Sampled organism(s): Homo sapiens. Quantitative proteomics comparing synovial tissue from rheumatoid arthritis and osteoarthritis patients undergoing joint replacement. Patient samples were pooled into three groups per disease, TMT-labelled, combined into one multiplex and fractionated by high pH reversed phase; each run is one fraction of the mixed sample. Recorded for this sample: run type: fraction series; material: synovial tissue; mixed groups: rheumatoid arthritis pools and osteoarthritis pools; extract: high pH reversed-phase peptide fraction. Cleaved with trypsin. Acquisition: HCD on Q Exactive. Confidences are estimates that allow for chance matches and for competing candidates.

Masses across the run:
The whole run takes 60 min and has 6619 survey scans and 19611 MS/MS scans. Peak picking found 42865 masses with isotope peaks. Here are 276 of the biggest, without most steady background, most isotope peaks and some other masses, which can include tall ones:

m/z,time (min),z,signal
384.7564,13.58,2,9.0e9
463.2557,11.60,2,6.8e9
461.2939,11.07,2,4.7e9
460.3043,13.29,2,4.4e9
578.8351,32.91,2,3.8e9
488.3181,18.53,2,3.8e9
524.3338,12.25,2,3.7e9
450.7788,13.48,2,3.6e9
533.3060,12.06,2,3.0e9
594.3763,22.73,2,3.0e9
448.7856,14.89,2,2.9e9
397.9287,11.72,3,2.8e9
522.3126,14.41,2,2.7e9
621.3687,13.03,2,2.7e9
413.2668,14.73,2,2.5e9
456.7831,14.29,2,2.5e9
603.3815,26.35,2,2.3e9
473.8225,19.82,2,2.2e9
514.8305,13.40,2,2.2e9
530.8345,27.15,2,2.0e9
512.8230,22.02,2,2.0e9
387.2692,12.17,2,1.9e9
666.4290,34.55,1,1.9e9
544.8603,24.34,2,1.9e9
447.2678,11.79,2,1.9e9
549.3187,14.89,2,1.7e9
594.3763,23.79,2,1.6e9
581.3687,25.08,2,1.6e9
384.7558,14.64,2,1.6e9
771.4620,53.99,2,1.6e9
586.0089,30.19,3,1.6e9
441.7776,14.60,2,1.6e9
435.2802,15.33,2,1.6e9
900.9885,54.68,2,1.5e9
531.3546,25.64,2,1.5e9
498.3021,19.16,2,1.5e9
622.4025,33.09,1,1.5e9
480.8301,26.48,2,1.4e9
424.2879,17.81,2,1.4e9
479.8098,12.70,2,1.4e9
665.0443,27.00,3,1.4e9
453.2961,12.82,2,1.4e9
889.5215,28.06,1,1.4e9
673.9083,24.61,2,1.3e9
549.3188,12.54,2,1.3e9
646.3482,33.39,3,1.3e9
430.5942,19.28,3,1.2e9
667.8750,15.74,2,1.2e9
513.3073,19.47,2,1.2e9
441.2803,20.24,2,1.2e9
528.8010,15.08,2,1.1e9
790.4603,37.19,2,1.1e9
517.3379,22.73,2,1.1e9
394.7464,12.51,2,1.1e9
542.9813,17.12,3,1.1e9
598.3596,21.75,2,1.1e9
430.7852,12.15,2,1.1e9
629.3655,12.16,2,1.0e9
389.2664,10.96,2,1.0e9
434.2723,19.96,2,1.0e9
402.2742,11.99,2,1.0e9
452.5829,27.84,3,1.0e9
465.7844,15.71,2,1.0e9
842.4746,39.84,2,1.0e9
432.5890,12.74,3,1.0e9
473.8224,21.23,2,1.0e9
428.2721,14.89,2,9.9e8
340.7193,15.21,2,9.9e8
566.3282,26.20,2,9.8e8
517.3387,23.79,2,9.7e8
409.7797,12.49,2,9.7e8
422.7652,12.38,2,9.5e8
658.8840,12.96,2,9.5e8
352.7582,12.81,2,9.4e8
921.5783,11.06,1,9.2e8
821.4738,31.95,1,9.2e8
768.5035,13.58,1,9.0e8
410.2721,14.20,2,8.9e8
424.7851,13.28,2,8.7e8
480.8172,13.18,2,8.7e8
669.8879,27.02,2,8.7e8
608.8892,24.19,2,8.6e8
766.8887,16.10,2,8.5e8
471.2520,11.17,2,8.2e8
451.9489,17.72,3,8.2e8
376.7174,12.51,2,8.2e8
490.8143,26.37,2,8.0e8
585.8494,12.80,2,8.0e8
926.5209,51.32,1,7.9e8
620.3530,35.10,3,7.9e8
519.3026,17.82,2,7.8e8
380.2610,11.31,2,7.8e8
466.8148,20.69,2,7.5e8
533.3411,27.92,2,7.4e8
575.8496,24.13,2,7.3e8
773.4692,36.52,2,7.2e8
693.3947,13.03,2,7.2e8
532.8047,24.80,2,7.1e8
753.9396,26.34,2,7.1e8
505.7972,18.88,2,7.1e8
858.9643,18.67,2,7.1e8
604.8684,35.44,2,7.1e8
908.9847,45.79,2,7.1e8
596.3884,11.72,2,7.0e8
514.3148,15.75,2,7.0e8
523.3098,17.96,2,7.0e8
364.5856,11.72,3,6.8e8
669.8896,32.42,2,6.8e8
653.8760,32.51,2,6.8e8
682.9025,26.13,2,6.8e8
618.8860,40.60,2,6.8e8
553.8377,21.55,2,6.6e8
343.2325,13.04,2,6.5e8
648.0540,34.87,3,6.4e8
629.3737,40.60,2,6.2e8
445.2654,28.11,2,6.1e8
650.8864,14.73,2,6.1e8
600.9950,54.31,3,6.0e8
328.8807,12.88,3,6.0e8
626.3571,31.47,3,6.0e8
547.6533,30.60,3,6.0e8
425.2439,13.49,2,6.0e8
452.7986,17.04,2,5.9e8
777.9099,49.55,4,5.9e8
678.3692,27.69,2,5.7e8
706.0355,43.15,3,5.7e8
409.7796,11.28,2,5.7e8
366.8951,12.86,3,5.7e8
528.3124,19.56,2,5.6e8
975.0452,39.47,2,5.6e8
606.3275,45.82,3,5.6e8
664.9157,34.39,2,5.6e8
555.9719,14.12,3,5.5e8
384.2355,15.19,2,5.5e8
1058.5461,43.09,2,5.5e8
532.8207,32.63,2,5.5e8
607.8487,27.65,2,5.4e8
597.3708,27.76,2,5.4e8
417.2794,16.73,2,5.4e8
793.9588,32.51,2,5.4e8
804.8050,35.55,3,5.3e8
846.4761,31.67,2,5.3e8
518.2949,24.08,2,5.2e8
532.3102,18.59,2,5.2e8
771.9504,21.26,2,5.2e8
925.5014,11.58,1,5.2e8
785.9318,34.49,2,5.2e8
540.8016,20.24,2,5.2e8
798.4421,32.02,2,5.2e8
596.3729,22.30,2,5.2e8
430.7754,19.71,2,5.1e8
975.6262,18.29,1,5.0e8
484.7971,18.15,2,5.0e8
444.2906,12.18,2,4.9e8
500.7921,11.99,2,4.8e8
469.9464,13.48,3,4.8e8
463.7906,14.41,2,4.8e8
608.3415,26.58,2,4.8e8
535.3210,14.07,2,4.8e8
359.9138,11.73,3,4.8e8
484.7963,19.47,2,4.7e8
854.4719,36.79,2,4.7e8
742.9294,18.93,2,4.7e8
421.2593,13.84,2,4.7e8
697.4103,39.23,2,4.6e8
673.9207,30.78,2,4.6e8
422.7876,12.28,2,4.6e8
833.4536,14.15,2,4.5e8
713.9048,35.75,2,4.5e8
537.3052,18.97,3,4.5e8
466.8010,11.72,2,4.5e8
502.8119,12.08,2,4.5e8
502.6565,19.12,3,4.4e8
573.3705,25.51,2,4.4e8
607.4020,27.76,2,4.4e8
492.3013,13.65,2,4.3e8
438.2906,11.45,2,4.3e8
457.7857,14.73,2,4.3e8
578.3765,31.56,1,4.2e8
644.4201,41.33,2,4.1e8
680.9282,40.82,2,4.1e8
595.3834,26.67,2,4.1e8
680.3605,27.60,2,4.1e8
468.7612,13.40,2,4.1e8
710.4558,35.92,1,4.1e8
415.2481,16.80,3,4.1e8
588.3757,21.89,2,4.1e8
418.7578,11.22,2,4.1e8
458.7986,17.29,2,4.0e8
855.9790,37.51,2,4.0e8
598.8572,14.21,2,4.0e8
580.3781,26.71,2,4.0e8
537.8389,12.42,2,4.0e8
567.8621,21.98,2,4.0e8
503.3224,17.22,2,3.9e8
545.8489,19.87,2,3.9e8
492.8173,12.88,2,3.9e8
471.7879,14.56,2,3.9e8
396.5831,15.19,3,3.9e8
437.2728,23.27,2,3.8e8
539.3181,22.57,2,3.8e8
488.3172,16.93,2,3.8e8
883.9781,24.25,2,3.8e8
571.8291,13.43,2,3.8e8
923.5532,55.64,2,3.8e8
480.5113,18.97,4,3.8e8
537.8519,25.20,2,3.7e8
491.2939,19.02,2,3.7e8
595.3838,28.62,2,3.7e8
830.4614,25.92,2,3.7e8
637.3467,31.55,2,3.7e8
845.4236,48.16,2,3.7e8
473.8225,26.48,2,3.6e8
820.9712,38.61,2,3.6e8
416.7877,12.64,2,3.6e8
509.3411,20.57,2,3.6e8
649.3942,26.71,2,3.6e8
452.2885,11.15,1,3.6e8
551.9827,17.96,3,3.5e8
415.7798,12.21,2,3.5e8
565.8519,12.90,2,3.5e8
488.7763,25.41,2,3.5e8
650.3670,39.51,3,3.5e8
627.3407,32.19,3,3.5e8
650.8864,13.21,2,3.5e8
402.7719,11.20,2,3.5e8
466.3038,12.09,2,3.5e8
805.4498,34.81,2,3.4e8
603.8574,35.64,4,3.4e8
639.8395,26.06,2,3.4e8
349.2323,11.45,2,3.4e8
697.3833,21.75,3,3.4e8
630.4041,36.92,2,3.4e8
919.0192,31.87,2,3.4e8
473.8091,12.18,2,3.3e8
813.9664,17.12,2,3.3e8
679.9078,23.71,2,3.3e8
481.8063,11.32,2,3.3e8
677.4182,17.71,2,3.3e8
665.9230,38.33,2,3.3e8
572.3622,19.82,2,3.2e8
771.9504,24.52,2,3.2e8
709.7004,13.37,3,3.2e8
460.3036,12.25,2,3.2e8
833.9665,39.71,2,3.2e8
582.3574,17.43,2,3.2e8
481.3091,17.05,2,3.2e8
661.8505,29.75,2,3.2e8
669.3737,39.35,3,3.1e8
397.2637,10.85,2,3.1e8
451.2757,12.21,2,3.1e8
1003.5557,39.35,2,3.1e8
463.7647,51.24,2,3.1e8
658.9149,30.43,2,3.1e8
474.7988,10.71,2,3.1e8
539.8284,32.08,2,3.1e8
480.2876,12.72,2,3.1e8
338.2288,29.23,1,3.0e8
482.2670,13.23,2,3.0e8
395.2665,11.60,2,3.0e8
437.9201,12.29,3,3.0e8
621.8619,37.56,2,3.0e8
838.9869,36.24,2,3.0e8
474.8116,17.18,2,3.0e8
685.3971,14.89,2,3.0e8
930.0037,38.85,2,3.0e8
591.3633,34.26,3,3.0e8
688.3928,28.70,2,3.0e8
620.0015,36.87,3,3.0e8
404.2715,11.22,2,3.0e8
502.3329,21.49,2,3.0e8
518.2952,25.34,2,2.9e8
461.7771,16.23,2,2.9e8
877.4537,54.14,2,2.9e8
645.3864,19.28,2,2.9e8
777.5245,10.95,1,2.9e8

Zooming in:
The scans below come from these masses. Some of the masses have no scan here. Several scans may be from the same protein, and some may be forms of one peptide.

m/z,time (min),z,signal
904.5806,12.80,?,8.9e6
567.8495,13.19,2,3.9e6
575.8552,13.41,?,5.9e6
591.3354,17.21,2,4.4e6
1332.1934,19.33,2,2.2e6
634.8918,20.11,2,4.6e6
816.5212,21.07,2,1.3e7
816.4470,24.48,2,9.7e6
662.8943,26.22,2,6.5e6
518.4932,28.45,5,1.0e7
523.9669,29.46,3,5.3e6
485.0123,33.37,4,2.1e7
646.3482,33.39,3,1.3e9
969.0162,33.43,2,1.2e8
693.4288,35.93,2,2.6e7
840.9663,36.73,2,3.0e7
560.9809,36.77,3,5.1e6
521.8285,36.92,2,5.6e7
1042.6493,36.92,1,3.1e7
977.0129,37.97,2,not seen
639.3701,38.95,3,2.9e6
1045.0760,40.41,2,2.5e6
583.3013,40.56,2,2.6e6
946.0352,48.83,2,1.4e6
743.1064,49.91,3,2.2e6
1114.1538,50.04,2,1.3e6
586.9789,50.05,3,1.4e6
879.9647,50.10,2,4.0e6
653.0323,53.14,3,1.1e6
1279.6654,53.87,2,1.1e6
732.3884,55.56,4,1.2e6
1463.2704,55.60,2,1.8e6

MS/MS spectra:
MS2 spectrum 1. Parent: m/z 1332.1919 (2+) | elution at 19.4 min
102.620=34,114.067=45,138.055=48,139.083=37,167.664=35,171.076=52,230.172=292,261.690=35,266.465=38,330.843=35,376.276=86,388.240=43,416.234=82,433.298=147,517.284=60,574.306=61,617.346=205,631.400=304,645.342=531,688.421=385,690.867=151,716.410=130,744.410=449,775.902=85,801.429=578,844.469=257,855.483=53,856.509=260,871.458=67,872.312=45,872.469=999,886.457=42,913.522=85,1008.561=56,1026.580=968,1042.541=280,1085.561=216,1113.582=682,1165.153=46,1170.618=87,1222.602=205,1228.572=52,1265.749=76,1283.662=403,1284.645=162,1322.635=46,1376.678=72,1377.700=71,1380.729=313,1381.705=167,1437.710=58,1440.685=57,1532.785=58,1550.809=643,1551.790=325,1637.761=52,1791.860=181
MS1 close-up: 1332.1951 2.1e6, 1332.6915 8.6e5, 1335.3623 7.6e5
Likeliest peptide: (+229.16)-GETGAVGAP(+15.99)GAP(+15.99)GPP(+15.99)GSP(+15.99)GPAGPTGK(+229.16)
Confidence in the match: toss-up
Lower-ranked matches: (+229.16)-GETGAVGAP(+15.99)GAP(+15.99)GP(+15.99)PGSP(+15.99)GPAGPTGK(+229.16) [long shot]
Explained peaks (top candidate): 171.076 -> int(P(+15.99)G), 230.172 -> intact tag, 376.276 -> y1+, 388.240 -> a2+, 416.234 -> b2+, 433.298 -> y2+, 517.284 -> b3+, 574.306 -> b4+, 617.346 -> a5+, 631.400 -> y4+, 645.342 -> b5+, 688.421 -> y5+, 690.867 -> y13++, 744.410 -> b6+, 775.902 -> y15++, 801.429 -> b7+, 844.469 -> a8+, 856.509 -> y7+, 872.469 -> b8+, 913.522 -> y8+, 1008.561 -> y9-H2O+, 1026.580 -> y9+, 1042.541 -> b10+, 1113.582 -> b11+, 1170.618 -> y11+, 1283.662 -> b13+, 1380.729 -> y13+, 1550.809 -> y15+

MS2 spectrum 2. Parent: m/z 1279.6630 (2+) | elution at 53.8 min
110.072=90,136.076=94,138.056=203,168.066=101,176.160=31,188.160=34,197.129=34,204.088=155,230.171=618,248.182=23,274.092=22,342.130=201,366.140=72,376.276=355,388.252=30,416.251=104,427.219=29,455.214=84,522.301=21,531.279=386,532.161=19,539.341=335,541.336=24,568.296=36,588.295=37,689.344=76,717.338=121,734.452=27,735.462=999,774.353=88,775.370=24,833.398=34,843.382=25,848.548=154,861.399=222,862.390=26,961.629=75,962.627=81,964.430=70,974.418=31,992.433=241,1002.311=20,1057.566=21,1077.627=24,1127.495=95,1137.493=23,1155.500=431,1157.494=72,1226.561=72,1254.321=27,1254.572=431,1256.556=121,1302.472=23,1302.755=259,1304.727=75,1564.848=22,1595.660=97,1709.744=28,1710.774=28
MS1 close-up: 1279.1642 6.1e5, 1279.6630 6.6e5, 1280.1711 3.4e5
Likeliest peptide: (+229.16)-WDGEGSMYVPEDLLPVYK(+229.16) selected as M+2
Confidence in the match: near certain
Lower-ranked matches: none
Explained peaks: 136.076 -> imm(Y), 197.129 -> int(VP), 230.171 -> intact tag, 342.130 -> int(PED), 376.276 -> y1+, 388.252 -> a1+, 416.251 -> b1+, 455.214 -> int(PEDL), 531.279 -> b2+, 539.341 -> y2+, 568.296 -> int(PEDLL), 588.295 -> b3+, 689.344 -> a4+, 717.338 -> b4+, 735.462 -> y4+, 774.353 -> b5+, 833.398 -> a6+, 843.382 -> b6-H2O+, 848.548 -> y5+, 861.399 -> b6+, 961.629 -> y6+, 962.627 -> y6+ iso1, 974.418 -> b7-H2O+, 992.433 -> b7+, 1137.493 -> b8-H2O+, 1155.500 -> b8+, 1254.572 -> b9+, 1302.755 -> y9+

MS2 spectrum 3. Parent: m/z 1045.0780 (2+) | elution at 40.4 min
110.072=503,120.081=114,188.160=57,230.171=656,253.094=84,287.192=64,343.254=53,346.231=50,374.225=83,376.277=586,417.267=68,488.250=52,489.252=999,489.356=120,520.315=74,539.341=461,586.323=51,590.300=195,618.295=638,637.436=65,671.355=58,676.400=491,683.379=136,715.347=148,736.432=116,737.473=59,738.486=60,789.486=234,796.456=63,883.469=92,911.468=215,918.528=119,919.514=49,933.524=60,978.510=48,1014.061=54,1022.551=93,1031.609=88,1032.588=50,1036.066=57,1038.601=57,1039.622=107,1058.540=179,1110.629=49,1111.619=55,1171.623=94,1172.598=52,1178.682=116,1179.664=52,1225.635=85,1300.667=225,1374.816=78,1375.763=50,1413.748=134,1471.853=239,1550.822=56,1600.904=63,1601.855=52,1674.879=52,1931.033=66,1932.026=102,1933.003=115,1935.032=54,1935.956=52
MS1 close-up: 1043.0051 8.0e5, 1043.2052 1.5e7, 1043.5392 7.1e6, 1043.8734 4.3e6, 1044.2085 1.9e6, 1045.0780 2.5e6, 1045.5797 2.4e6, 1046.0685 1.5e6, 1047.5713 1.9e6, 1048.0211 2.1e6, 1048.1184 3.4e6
Likeliest peptide: (+229.16)-GSDEPPVFLEIHYK(+229.16)
Confidence in the match: near certain
Lower-ranked matches: none
Explained peaks: 110.072 -> imm(H), 120.081 -> imm(F), 230.171 -> intact tag, 287.192 -> b1+, 346.231 -> a2+, 374.225 -> b2+, 376.277 -> y1+, 489.252 -> b3+, 539.341 -> y2+, 586.323 -> int(PVFLE), 590.300 -> a4+, 618.295 -> b4+, 676.400 -> y3+, 683.379 -> int(PPVFLE), 715.347 -> b5+, 736.432 -> y10++, 789.486 -> y4+, 883.469 -> a7+, 911.468 -> b7+, 918.528 -> y5+, 1031.609 -> y6+, 1036.066 -> precursor-H2O++, 1058.540 -> b8+, 1171.623 -> b9+, 1178.682 -> y7+, 1300.667 -> b10+, 1413.748 -> b11+, 1471.853 -> y10+, 1550.822 -> b12+, 1600.904 -> y11+

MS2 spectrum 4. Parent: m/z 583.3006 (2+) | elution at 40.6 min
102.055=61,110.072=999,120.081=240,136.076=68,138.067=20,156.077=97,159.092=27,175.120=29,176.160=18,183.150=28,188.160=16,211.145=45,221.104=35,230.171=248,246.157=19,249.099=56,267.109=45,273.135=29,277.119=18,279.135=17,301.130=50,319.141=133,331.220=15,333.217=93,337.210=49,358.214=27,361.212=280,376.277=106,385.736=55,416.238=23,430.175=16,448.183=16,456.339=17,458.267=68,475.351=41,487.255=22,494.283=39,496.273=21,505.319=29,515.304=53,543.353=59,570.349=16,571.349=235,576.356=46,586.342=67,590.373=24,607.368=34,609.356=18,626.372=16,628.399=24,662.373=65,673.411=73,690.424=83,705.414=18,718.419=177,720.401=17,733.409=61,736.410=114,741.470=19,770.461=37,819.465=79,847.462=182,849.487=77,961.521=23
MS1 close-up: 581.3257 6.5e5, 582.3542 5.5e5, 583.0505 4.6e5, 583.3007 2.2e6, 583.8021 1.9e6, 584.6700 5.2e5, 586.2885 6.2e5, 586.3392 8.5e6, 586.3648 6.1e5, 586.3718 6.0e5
Likeliest peptide: (+229.16)-MPLFEHY
Confidence in the match: very likely
Lower-ranked matches: none
Explained peaks: 102.055 -> imm(E), 110.072 -> imm(H), 120.081 -> imm(F), 136.076 -> imm(Y), 183.150 -> int(PL-CO), 211.145 -> int(PL), 230.171 -> intact tag, 249.099 -> int(EH-H2O), 267.109 -> int(EH), 277.119 -> int(FE), 301.130 -> y2-H2O+, 319.141 -> y2+, 333.217 -> a1+, 358.214 -> int(PLF), 361.212 -> b1+, 430.175 -> y3-H2O+, 448.183 -> y3+, 458.267 -> b2+, 487.255 -> int(PLFE), 543.353 -> a3+, 571.349 -> b3+, 690.424 -> a4+, 718.419 -> b4+, 819.465 -> a5+, 847.462 -> b5+

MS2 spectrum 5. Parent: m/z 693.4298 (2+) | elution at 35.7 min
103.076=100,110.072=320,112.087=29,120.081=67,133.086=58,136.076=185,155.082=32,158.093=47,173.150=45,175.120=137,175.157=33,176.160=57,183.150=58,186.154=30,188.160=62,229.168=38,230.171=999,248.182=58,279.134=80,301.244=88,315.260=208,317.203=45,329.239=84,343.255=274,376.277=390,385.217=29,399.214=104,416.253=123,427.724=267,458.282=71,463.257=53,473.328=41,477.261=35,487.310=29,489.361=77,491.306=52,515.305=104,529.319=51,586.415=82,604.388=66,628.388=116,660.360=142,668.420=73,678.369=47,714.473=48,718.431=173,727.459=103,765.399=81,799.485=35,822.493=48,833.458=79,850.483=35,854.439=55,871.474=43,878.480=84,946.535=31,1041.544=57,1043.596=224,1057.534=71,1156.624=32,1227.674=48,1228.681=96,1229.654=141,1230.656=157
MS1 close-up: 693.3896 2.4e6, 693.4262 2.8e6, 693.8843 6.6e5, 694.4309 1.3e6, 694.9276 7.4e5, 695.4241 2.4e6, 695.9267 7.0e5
Likeliest peptide: (+229.16)-LPLDGGLDK(+229.16)
Confidence in the match: very likely
Lower-ranked matches: none
Explained peaks: 230.171 -> intact tag, 315.260 -> a1+, 343.255 -> b1+, 376.277 -> y1+, 491.306 -> y2+, 604.388 -> y3+, 668.420 -> b4+, 718.431 -> y5+, 833.458 -> y6+, 946.535 -> y7+, 1043.596 -> y8+

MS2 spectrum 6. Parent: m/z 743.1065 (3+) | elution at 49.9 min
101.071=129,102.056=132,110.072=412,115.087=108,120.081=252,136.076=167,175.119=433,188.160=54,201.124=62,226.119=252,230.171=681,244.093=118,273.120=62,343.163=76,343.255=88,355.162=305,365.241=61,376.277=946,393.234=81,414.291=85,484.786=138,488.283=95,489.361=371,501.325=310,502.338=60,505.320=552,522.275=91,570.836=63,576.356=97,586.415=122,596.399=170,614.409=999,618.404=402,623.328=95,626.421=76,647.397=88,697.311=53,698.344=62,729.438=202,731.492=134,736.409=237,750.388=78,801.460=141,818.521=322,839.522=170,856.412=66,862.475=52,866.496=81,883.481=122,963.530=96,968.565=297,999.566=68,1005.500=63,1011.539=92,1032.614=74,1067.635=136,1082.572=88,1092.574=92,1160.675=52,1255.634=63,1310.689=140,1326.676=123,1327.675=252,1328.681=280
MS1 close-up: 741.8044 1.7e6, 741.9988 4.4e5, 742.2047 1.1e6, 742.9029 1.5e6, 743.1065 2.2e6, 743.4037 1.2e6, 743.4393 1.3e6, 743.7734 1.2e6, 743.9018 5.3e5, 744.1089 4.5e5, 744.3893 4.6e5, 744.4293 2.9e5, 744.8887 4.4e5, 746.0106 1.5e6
Likeliest peptide: (+229.16)-IASLPQEVQDVSLLEK(+229.16)
Confidence in the match: near certain
Lower-ranked matches: none
Explained peaks: 101.071 -> imm(Q), 102.056 -> imm(E), 201.124 -> int(SL), 226.119 -> int(PQ), 230.171 -> intact tag, 244.093 -> int(QD), 343.163 -> int(VQD), 343.255 -> b1+, 355.162 -> int(PQE), 376.277 -> y1+, 414.291 -> b2+, 501.325 -> b3+, 505.320 -> y2+, 586.415 -> a4+, 596.399 -> b4-H2O+, 614.409 -> b4+, 618.404 -> y3+, 731.492 -> y4+, 818.521 -> y5+, 839.522 -> b6+, 968.565 -> b7+, 1032.614 -> y7+, 1067.635 -> b8+, 1160.675 -> y8+

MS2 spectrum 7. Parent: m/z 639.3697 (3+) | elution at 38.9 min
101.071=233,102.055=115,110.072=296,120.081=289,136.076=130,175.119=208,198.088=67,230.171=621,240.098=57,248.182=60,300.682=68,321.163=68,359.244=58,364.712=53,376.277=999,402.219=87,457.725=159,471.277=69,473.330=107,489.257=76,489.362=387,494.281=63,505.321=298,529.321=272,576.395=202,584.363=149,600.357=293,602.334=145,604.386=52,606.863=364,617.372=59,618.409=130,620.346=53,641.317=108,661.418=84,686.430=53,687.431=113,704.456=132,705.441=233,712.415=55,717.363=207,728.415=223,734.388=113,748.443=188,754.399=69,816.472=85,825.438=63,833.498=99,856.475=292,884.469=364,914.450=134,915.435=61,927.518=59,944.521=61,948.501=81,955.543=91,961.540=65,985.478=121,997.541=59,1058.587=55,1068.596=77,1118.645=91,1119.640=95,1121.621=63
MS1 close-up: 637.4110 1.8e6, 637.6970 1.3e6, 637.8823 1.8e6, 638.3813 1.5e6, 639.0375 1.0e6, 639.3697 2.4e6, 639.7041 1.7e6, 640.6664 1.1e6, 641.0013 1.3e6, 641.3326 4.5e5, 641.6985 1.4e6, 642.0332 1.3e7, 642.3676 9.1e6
Likeliest peptide: (+229.16)-EGLAQQVQQSLEK(+229.16)
Confidence in the match: near certain
Lower-ranked matches: none
Explained peaks: 101.071 -> imm(Q), 102.055 -> imm(E), 230.171 -> intact tag, 376.277 -> y1+, 505.321 -> y2+, 529.321 -> b3+, 600.357 -> b4+, 618.409 -> y3+, 687.431 -> y4-H2O+, 705.441 -> y4+, 728.415 -> b5+, 816.472 -> y5-NH3+, 833.498 -> y5+, 856.475 -> b6+, 944.521 -> y6-NH3+, 955.543 -> b7+

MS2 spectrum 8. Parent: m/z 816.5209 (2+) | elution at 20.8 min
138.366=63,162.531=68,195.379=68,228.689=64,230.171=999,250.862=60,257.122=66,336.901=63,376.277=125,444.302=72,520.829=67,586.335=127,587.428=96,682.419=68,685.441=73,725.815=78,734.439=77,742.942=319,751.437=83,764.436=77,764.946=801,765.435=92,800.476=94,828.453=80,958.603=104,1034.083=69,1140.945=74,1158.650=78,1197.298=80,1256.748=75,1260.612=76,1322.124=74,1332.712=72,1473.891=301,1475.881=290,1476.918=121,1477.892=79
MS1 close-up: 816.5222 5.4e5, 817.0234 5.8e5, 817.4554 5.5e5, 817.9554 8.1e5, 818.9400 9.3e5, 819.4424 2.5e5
Likeliest peptide: no confident match

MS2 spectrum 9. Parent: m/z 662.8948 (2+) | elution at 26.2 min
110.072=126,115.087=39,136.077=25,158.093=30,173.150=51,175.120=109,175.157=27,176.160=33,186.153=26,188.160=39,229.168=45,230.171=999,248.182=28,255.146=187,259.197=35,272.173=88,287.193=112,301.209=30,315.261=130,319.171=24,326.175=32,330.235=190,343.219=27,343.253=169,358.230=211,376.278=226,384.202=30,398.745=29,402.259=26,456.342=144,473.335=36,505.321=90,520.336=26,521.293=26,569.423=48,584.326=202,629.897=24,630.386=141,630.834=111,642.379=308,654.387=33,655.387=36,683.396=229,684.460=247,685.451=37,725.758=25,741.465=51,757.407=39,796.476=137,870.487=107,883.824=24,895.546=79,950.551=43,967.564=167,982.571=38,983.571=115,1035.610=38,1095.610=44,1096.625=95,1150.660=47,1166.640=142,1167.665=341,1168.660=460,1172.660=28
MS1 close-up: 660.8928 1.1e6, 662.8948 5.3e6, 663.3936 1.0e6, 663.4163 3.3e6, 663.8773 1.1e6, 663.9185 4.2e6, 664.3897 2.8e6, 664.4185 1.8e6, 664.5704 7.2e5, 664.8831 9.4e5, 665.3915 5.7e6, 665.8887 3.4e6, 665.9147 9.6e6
Likeliest peptide: (+229.16)-GAPEVLVSAPR
Confidence in the match: near certain
Lower-ranked matches: none
Explained peaks: 158.093 -> y1-NH3+, 175.120 -> y1+, 230.171 -> intact tag, 255.146 -> y2-NH3+, 259.197 -> a1+, 272.173 -> y2+, 287.193 -> b1+, 326.175 -> int(PEV), 330.235 -> a2+, 358.230 -> b2+, 584.326 -> b4+, 654.387 -> precursor-NH3++, 683.396 -> b5+, 741.465 -> y7+, 796.476 -> b6+, 895.546 -> b7+, 967.564 -> y9+, 982.571 -> b8+, 1035.610 -> b9-H2O+, 1150.660 -> b10+

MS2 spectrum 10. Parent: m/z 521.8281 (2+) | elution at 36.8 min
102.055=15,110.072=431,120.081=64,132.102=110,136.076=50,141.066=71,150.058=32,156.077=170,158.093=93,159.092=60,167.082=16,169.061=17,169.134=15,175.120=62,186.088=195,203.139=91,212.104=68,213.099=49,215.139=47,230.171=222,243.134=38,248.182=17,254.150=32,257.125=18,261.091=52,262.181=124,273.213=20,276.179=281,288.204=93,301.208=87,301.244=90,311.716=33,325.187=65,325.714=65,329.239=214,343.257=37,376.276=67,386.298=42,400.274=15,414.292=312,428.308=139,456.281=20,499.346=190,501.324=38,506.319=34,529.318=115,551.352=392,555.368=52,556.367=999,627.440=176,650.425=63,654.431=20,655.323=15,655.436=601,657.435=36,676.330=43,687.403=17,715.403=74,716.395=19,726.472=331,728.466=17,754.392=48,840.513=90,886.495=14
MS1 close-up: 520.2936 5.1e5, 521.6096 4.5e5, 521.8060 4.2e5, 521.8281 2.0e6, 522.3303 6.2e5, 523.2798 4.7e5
Likeliest peptide: (+229.16)-VVAGVANAL
Confidence in the match: near certain
Lower-ranked matches: none
Explained peaks: 132.102 -> y1+, 158.093 -> int(AN-CO), 186.088 -> int(AN), 203.139 -> y2+, 230.171 -> intact tag, 257.125 -> int(ANA), 301.244 -> a1+, 329.239 -> b1+, 428.308 -> b2+, 499.346 -> b3+, 556.367 -> b4+, 627.440 -> a5+, 655.436 -> b5+, 726.472 -> b6+, 840.513 -> b7+

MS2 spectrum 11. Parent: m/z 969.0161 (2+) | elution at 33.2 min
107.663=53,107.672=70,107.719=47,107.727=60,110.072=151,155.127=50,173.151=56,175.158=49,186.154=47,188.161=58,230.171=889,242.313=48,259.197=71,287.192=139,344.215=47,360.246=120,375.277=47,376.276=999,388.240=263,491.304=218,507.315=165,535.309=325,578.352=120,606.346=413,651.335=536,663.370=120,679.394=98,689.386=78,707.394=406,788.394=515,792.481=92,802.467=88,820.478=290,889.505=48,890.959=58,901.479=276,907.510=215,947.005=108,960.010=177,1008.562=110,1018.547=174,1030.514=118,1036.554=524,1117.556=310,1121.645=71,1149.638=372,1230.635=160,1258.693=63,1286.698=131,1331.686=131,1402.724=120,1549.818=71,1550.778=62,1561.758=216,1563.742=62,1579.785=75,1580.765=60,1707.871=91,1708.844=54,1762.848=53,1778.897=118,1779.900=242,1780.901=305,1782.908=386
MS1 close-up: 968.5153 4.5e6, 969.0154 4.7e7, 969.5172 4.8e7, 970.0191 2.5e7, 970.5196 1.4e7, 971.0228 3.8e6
Likeliest peptide: (+229.16)-GTFATLSELHC(+57.02)DK(+229.16)
Confidence in the match: near certain
Lower-ranked matches: none
Explained peaks: 110.072 -> imm(H), 230.171 -> intact tag, 259.197 -> a1+, 287.192 -> b1+, 360.246 -> a2+, 376.276 -> y1+, 388.240 -> b2+, 491.304 -> y2+, 507.315 -> a3+, 535.309 -> b3+, 578.352 -> a4+, 606.346 -> b4+, 651.335 -> y3+, 689.386 -> b5-H2O+, 707.394 -> b5+, 788.394 -> y4+, 792.481 -> a6+, 802.467 -> b6-H2O+, 820.478 -> b6+, 889.505 -> b7-H2O+, 901.479 -> y5+, 907.510 -> b7+, 960.010 -> precursor-H2O++, 1008.562 -> a8+, 1018.547 -> b8-H2O+, 1030.514 -> y6+, 1036.554 -> b8+, 1117.556 -> y7+, 1121.645 -> a9+, 1149.638 -> b9+, 1230.635 -> y8+, 1286.698 -> b10+, 1331.686 -> y9+, 1402.724 -> y10+, 1561.758 -> b12+

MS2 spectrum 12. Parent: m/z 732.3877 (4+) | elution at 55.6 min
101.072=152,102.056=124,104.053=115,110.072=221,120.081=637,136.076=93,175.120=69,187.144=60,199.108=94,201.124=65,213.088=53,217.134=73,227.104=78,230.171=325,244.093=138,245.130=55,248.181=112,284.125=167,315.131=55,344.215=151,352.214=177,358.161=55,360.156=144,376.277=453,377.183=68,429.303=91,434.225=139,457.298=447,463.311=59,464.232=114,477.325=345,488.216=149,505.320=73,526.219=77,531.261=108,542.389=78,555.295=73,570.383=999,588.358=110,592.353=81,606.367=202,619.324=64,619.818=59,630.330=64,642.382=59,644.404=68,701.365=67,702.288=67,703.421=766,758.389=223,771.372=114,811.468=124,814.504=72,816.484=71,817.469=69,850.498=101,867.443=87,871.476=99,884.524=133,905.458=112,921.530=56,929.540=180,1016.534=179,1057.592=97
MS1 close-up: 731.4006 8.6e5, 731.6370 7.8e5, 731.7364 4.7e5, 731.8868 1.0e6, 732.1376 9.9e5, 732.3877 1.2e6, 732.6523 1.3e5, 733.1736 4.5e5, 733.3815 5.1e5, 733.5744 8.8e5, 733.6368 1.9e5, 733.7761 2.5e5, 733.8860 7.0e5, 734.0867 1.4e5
Likeliest peptide: (+229.16)-NLIPFDQMTIEDLNEAFPETK(+229.16) selected as M+3
Confidence in the match: very likely
Lower-ranked matches: (+229.16)-NLIPFDQMTIEDLN(+0.98)EAFPETK(+229.16) selected as M+2 [long shot]
Explained peaks (top candidate): 101.072 -> imm(Q), 102.056 -> imm(E), 104.053 -> imm(M), 120.081 -> imm(F), 199.108 -> int(PE-CO), 217.134 -> int(PF-CO), 227.104 -> int(PE), 230.171 -> intact tag, 244.093 -> int(DQ), 245.130 -> int(PF), 315.131 -> int(NEA), 344.215 -> b1+, 352.214 -> y4++, 358.161 -> int(IED), 360.156 -> int(PFD), 376.277 -> y1+, 429.303 -> a2+, 457.298 -> b2+, 477.325 -> y2+, 488.216 -> int(PFDQ), 542.389 -> a3+, 570.383 -> b3+, 588.358 -> y3-H2O+, 606.367 -> y3+, 703.421 -> y4+, 814.504 -> b5+, 921.530 -> y6+, 929.540 -> b6+, 1057.592 -> b7+

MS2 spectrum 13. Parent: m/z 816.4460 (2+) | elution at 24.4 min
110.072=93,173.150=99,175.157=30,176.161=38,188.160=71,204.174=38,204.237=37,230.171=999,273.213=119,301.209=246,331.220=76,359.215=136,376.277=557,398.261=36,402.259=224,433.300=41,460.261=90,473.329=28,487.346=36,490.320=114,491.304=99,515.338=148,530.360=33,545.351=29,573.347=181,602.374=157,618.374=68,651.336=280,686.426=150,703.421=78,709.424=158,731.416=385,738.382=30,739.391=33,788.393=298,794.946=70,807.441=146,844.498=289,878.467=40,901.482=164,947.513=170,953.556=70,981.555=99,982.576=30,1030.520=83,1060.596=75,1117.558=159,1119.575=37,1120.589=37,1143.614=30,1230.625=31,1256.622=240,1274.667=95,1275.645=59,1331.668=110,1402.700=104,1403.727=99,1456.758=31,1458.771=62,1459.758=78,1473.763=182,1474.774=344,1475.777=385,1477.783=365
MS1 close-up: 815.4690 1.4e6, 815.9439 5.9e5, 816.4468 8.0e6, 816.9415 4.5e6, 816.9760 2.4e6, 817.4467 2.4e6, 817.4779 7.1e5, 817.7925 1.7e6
Against scan 11, the neutral mass is about 305.14 Da lighter. The peaks in common include scan 11's y2+, y3+, y4+, y5+, y6+, y7+, y8+ and y9+. Shifted by that mass: scan 11's b4+ to 301.209 (b1+ here), b5+ to 402.259 (b2+ here), b6+ to 515.338 (b3+ here), b7+ to 602.374 (b4+ here), b8+ to 731.416 (b5+ here).
Likeliest peptide: (+229.16)-ATLSELHC(+57.02)DK(+229.16)
Confidence in the match: near certain
Lower-ranked matches: none
Explained peaks: 110.072 -> imm(H), 230.171 -> intact tag, 273.213 -> a1+, 301.209 -> b1+, 376.277 -> y1+, 402.259 -> b2+, 487.346 -> a3+, 491.304 -> y2+, 515.338 -> b3+, 602.374 -> b4+, 651.336 -> y3+, 703.421 -> a5+, 731.416 -> b5+, 788.393 -> y4+, 807.441 -> precursor-H2O++, 844.498 -> b6+, 901.482 -> y5+, 981.555 -> b7+, 1030.520 -> y6+, 1117.558 -> y7+, 1230.625 -> y8+, 1256.622 -> b9+, 1331.668 -> y9+

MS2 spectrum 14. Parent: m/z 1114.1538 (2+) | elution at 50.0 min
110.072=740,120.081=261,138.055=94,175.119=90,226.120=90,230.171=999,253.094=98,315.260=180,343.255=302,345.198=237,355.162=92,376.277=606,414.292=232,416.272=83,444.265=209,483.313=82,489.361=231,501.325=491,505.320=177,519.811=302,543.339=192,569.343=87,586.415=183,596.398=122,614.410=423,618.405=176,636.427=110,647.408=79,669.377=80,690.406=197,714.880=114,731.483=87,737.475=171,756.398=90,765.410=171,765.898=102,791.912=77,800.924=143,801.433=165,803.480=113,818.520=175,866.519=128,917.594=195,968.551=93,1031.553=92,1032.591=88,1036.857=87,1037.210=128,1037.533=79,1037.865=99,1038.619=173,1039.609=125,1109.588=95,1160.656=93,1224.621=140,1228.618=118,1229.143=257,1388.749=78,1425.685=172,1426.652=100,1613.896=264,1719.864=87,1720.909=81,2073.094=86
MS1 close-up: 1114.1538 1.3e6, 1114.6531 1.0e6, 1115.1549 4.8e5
The same neutral mass as scan 6, at another charge and at about the same time. The peaks in common include that scan's b2+, b3+, b4+, y1+, y2+, y3+, y4+ and y5+.
Likeliest peptide: (+229.16)-IASLPQEVQDVSLLEK(+229.16)
Confidence in the match: near certain
Lower-ranked matches: none
Explained peaks: 230.171 -> intact tag, 315.260 -> a1+, 343.255 -> b1+, 355.162 -> int(PQE), 376.277 -> y1+, 414.292 -> b2+, 483.313 -> b3-H2O+, 501.325 -> b3+, 505.320 -> y2+, 586.415 -> a4+, 596.398 -> b4-H2O+, 614.410 -> b4+, 618.405 -> y3+, 731.483 -> y4+, 818.520 -> y5+, 917.594 -> y6+, 1613.896 -> y12+

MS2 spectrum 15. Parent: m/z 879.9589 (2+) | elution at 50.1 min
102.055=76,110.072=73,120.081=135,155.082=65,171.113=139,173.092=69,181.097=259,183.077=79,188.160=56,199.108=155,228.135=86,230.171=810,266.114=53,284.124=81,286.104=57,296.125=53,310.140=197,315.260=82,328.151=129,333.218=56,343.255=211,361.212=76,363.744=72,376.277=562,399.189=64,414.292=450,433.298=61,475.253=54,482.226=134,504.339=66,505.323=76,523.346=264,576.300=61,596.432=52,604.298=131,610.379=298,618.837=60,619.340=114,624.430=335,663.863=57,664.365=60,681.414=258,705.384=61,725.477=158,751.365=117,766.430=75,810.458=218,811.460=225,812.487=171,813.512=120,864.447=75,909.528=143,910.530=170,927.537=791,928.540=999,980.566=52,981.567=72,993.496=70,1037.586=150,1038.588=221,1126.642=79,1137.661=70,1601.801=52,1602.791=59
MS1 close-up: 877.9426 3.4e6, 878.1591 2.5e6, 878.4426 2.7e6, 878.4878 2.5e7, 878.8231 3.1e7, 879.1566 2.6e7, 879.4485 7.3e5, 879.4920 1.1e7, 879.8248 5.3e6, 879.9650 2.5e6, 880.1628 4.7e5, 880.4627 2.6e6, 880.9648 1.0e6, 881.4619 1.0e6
Likeliest peptide: (+229.16)-MNEFLENFEK(+229.16)
Confidence in the match: very likely
Lower-ranked matches: none
Explained peaks: 102.055 -> imm(E), 120.081 -> imm(F), 230.171 -> intact tag, 333.218 -> a1+, 361.212 -> b1+, 376.277 -> y1+, 475.253 -> b2+, 505.323 -> y2+, 576.300 -> a3+, 604.298 -> b3+, 751.365 -> b4+, 766.430 -> y4+, 864.447 -> b5+, 993.496 -> b6+

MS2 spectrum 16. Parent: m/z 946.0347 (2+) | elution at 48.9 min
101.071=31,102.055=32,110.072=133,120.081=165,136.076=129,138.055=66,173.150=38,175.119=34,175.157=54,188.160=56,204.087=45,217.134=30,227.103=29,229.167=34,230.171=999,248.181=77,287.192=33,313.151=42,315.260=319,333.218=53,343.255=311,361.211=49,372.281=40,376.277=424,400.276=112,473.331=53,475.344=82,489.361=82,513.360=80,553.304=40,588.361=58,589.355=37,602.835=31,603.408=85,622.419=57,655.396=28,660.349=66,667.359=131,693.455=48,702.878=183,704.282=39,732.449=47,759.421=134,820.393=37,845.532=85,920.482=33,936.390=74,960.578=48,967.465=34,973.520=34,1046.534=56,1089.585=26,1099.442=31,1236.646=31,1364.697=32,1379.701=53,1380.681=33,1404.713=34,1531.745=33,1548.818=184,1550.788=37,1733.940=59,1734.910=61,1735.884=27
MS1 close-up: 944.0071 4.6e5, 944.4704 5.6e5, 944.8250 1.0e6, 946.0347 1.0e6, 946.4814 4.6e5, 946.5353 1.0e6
Likeliest peptide: (+229.16)-IPSGAFEDLENLK(+229.16)
Confidence in the match: near certain
Lower-ranked matches: none
Explained peaks: 102.055 -> imm(E), 120.081 -> imm(F), 230.171 -> intact tag, 313.151 -> int(PSGA), 315.260 -> a1+, 343.255 -> b1+, 376.277 -> y1+, 489.361 -> y2+, 603.408 -> y3+, 655.396 -> b5+, 732.449 -> y4+, 845.532 -> y5+, 1046.534 -> b8+, 1548.818 -> y12+

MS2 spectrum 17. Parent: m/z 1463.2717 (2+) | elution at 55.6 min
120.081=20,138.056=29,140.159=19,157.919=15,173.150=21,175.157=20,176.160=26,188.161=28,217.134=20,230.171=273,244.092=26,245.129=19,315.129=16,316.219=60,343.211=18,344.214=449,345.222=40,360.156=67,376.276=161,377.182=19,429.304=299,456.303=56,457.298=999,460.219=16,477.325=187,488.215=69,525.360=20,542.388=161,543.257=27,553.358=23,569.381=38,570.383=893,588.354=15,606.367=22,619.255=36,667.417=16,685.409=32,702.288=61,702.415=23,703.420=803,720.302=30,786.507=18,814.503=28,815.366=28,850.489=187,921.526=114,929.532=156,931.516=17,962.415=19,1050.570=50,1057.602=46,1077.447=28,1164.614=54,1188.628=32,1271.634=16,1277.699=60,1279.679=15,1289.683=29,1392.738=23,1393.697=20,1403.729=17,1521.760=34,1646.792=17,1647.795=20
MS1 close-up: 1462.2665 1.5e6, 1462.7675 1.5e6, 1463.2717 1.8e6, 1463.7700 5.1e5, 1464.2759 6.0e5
Likeliest peptide: (+229.16)-NLIPFDQMTIEDLNEAFPETK(+229.16) selected as M+2
Confidence in the match: near certain
Lower-ranked matches: none
Explained peaks: 120.081 -> imm(F), 217.134 -> int(PF-CO), 230.171 -> intact tag, 244.092 -> int(DQ), 245.129 -> int(PF), 315.129 -> int(NEA), 316.219 -> a1+, 344.214 -> b1+, 360.156 -> int(PFD), 376.276 -> y1+, 429.304 -> a2+, 457.298 -> b2+, 477.325 -> y2+, 488.215 -> int(PFDQ), 542.388 -> a3+, 553.358 -> b3-NH3+, 570.383 -> b3+, 588.354 -> y3-H2O+, 606.367 -> y3+, 619.255 -> int(PFDQM), 685.409 -> y4-H2O+, 703.420 -> y4+, 720.302 -> int(PFDQMT), 786.507 -> a5+, 814.503 -> b5+, 850.489 -> y5+, 921.526 -> y6+, 929.532 -> b6+, 1050.570 -> y7+, 1164.614 -> y8+, 1188.628 -> b8+, 1277.699 -> y9+, 1289.683 -> b9+, 1521.760 -> y11+

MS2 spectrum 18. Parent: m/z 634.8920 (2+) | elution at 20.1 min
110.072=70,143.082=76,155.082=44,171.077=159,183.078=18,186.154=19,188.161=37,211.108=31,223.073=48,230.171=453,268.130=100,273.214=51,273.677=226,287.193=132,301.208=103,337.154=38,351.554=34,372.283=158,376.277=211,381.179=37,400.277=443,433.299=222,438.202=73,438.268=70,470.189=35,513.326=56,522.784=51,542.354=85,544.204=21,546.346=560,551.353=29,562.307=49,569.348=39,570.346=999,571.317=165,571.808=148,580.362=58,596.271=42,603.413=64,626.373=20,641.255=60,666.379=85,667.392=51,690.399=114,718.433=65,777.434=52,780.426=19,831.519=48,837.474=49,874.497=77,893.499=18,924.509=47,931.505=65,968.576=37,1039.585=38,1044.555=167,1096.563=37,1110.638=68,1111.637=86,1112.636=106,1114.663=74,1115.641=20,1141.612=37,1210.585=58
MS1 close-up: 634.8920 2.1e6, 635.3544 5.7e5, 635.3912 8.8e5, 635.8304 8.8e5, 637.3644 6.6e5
Likeliest peptide: (+229.16)-AHLDNLK(+229.16)
Confidence in the match: likely
Lower-ranked matches: none
Explained peaks: 110.072 -> imm(H), 230.171 -> intact tag, 273.214 -> a1+, 301.208 -> b1+, 376.277 -> y1+, 438.268 -> b2+, 551.353 -> b3+, 603.413 -> y3+, 626.373 -> precursor-NH3++, 666.379 -> b4+, 718.433 -> y4+, 780.426 -> b5+, 831.519 -> y5+, 893.499 -> b6+, 968.576 -> y6+

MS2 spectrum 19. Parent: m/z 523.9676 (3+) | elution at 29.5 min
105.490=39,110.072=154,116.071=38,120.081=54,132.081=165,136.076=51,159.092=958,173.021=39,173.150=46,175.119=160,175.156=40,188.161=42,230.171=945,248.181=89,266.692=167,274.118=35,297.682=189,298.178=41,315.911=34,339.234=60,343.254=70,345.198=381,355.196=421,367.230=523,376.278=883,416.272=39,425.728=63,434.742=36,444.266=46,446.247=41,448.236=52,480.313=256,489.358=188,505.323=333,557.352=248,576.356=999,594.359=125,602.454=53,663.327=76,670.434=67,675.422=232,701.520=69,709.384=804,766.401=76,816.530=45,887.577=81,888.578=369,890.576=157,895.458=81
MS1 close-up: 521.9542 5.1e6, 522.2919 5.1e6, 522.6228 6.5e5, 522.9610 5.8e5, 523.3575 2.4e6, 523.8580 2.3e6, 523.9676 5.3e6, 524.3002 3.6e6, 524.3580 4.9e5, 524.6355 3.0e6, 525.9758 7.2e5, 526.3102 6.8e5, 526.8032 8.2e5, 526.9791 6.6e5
Likeliest peptide: (+229.16)-HINDWVAEK(+229.16)
Confidence in the match: near certain
Lower-ranked matches: none
Explained peaks: 110.072 -> imm(H), 159.092 -> imm(W), 230.171 -> intact tag, 297.682 -> b3++, 339.234 -> a1+, 355.196 -> b4++, 367.230 -> b1+, 376.278 -> y1+, 448.236 -> b5++, 480.313 -> b2+, 505.323 -> y2+, 576.356 -> y3+, 594.359 -> b3+, 675.422 -> y4+, 709.384 -> b4+, 895.458 -> b5+

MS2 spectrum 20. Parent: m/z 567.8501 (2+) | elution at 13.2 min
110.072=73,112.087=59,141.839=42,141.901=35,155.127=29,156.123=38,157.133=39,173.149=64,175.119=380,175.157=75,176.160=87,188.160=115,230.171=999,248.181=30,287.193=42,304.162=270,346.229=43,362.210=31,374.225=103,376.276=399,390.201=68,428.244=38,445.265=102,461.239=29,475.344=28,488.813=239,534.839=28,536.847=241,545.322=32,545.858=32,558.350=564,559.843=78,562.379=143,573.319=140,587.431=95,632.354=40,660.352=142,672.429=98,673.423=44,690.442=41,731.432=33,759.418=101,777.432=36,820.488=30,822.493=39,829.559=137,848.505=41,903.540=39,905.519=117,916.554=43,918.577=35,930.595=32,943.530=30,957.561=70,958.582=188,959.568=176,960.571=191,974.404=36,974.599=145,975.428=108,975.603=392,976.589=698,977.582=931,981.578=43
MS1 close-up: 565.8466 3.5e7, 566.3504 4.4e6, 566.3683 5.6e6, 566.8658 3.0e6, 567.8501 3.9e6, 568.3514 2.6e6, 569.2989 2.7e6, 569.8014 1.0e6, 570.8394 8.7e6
Likeliest peptide: (+229.16)-GSAQSVK(+229.16)
Confidence in the match: near certain
Lower-ranked matches: none
Explained peaks: 230.171 -> intact tag, 287.193 -> b1+, 346.229 -> a2+, 374.225 -> b2+, 376.276 -> y1+, 445.265 -> b3+, 475.344 -> y2+, 545.322 -> a4+, 562.379 -> y3+, 573.319 -> b4+, 632.354 -> a5+, 660.352 -> b5+, 672.429 -> y4-H2O+, 690.442 -> y4+, 759.418 -> b6+, 848.505 -> y6+

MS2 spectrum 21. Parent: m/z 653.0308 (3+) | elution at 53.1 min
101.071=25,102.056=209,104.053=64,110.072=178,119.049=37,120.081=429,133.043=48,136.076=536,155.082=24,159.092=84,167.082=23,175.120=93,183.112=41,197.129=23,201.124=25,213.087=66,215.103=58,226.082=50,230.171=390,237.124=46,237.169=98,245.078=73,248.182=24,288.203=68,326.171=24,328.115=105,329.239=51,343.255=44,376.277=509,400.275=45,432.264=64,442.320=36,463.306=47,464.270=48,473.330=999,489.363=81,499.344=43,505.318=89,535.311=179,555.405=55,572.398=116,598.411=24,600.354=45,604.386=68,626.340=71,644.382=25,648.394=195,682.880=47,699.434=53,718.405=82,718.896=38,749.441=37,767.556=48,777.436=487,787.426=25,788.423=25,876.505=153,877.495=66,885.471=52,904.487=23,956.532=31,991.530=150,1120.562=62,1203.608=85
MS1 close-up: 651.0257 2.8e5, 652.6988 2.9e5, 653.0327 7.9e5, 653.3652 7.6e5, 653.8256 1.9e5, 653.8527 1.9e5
Likeliest peptide: no peptide assigned

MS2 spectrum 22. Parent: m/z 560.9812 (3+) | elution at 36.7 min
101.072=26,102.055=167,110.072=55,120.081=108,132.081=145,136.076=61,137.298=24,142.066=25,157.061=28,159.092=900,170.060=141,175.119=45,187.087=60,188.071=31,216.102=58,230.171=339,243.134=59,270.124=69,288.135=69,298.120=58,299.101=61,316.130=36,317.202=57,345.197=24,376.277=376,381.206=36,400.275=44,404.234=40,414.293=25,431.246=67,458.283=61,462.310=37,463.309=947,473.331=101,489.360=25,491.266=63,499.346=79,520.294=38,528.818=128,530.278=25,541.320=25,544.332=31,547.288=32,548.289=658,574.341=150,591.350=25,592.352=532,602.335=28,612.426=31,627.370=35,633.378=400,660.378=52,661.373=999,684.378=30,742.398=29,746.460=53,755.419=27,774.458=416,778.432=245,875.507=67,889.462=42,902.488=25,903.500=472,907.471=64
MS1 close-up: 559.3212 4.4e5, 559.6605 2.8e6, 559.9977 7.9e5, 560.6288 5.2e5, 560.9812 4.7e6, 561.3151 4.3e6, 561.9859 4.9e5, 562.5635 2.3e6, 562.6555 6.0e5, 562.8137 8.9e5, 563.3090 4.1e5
Likeliest peptide: (+229.16)-SSSGLLEWESK(+229.16)
Confidence in the match: near certain
Lower-ranked matches: none
Explained peaks: 102.055 -> imm(E), 159.092 -> imm(W), 230.171 -> intact tag, 243.134 -> int(LE), 288.135 -> int(EW-CO), 298.120 -> int(EW-H2O), 316.130 -> int(EW), 317.202 -> b1+, 376.277 -> y1+, 381.206 -> y4-NH3++, 404.234 -> b2+, 463.309 -> y2+, 491.266 -> b3+, 520.294 -> a4+, 530.278 -> b4-H2O+, 548.289 -> b4+, 574.341 -> y3-H2O+, 592.352 -> y3+, 633.378 -> a5+, 661.373 -> b5+, 746.460 -> a6+, 774.458 -> b6+, 778.432 -> y4+, 875.507 -> a7+, 889.462 -> y5-H2O+, 903.500 -> b7+, 907.471 -> y5+

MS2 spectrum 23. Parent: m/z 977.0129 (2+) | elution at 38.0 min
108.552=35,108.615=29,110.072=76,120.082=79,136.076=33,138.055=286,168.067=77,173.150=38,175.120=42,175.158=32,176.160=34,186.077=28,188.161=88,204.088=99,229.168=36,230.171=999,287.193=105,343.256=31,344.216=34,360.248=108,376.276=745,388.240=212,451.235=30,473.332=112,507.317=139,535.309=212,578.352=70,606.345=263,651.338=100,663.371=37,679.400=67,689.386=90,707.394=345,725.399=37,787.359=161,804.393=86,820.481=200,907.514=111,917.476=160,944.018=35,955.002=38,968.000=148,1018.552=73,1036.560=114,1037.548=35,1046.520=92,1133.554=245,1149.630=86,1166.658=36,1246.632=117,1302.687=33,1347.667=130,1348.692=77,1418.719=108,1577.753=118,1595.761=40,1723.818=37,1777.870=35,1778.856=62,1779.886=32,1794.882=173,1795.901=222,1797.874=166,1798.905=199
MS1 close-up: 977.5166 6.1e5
Compared with scan 11, the neutral mass is about 15.99 Da heavier. The peaks in common include that scan's b4+, b5+, b6+, b7+, b8+, b9+, y1+ and y3+. Moved by the same mass: that scan's b10+ to 1302.687, b12+ to 1577.753, y4+ to 804.393, y5+ to 917.476, y6+ to 1046.520.
Likeliest peptide: (+229.16)-GTFATLSELH(+15.99)C(+57.02)DK(+229.16)
Confidence in the match: very likely
Lower-ranked matches: none
Explained peaks: 110.072 -> imm(H), 120.082 -> imm(F), 230.171 -> intact tag, 287.193 -> b1+, 360.248 -> a2+, 376.276 -> y1+, 388.240 -> b2+, 507.317 -> a3+, 535.309 -> b3+, 578.352 -> a4+, 606.345 -> b4+, 651.338 -> y3+, 679.400 -> a5+, 689.386 -> b5-H2O+, 707.394 -> b5+, 787.359 -> y4-NH3+, 804.393 -> y4+, 820.481 -> b6+, 907.514 -> b7+, 917.476 -> y5+, 968.000 -> precursor-H2O++, 1018.552 -> b8-H2O+, 1036.560 -> b8+, 1046.520 -> y6+, 1133.554 -> y7+, 1149.630 -> b9+, 1246.632 -> y8+, 1302.687 -> b10+, 1347.667 -> y9+, 1418.719 -> y10+, 1577.753 -> b12+

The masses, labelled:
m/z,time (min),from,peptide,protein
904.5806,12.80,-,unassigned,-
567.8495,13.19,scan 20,(+229.16)-GSAQSVK(+229.16),PARP14
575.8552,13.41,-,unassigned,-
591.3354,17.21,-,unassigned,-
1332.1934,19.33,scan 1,(+229.16)-GETGAVGAP(+15.99)GAP(+15.99)GPP(+15.99)GSP(+15.99)GPAGPTGK(+229.16) (uncertain),"COL2A1, if the peptide is right"
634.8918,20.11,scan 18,(+229.16)-AHLDNLK(+229.16) (uncertain),"HBB (or a close relative), if the peptide is right"
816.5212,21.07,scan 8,unassigned,-
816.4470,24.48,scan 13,(+229.16)-ATLSELHC(+57.02)DK(+229.16),HBB (or a close relative)
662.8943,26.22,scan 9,(+229.16)-GAPEVLVSAPR,POGLUT3
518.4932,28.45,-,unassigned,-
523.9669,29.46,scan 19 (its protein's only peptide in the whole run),(+229.16)-HINDWVAEK(+229.16),SERPINB8 (rests on one peptide)
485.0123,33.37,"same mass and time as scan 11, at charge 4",(+229.16)-GTFATLSELHC(+57.02)DK(+229.16),HBB (or a close relative)
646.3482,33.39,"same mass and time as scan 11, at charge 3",(+229.16)-GTFATLSELHC(+57.02)DK(+229.16),HBB (or a close relative)
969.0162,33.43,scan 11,(+229.16)-GTFATLSELHC(+57.02)DK(+229.16),HBB (or a close relative)
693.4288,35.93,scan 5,(+229.16)-LPLDGGLDK(+229.16),PARP14
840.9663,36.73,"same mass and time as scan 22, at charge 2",(+229.16)-SSSGLLEWESK(+229.16),HNRNPL
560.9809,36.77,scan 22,(+229.16)-SSSGLLEWESK(+229.16),HNRNPL
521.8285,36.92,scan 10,(+229.16)-VVAGVANAL,HBB (or a close relative)
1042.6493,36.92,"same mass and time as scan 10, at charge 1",(+229.16)-VVAGVANAL,HBB (or a close relative)
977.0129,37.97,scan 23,(+229.16)-GTFATLSELH(+15.99)C(+57.02)DK(+229.16),HBB (or a close relative)
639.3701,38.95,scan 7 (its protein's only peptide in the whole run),(+229.16)-EGLAQQVQQSLEK(+229.16),PPP1R21 (rests on one peptide)
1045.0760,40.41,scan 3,(+229.16)-GSDEPPVFLEIHYK(+229.16),LAP3
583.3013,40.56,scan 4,(+229.16)-MPLFEHY,LAP3
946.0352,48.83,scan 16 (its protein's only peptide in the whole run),(+229.16)-IPSGAFEDLENLK(+229.16),PXDN (rests on one peptide)
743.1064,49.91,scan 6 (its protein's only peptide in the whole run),(+229.16)-IASLPQEVQDVSLLEK(+229.16),RPRD1B (rests on one peptide)
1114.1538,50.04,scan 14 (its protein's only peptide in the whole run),(+229.16)-IASLPQEVQDVSLLEK(+229.16),RPRD1B (rests on one peptide)
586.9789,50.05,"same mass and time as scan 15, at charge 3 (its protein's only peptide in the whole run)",(+229.16)-MNEFLENFEK(+229.16),NIPSNAP3A (rests on one peptide)
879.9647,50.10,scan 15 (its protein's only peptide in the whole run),(+229.16)-MNEFLENFEK(+229.16),NIPSNAP3A (rests on one peptide)
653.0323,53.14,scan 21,unassigned,-
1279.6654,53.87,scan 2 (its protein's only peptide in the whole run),(+229.16)-WDGEGSMYVPEDLLPVYK(+229.16) selected as M+2,PDXK (rests on one peptide)
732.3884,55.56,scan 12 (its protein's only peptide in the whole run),(+229.16)-NLIPFDQMTIEDLNEAFPETK(+229.16) selected as M+3,ATP5PD (rests on one peptide)
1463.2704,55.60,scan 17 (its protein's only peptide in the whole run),(+229.16)-NLIPFDQMTIEDLNEAFPETK(+229.16) selected as M+2,ATP5PD (rests on one peptide)

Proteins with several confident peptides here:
- Scans 3 and 4: 2 peptides of Cytosol aminopeptidase (LAP3, P28838). These scans cover residues 254-267 and 432-438 of its 519 residues.
- Scans 5 and 20: 2 peptides of Protein mono-ADP-ribosyltransferase PARP14 (PARP14, Q460N5). These scans cover residues 128-136 and 1358-1364 of its 1801 residues.
- Scans 10, 11, 13 and 23: 3 peptides of Hemoglobin subunit beta (HBB, P68871). These scans cover residues 84-96 and 134-142 of its 147 residues. 1 of the peptides could also come from a close relative. Scan 18 may belong here too.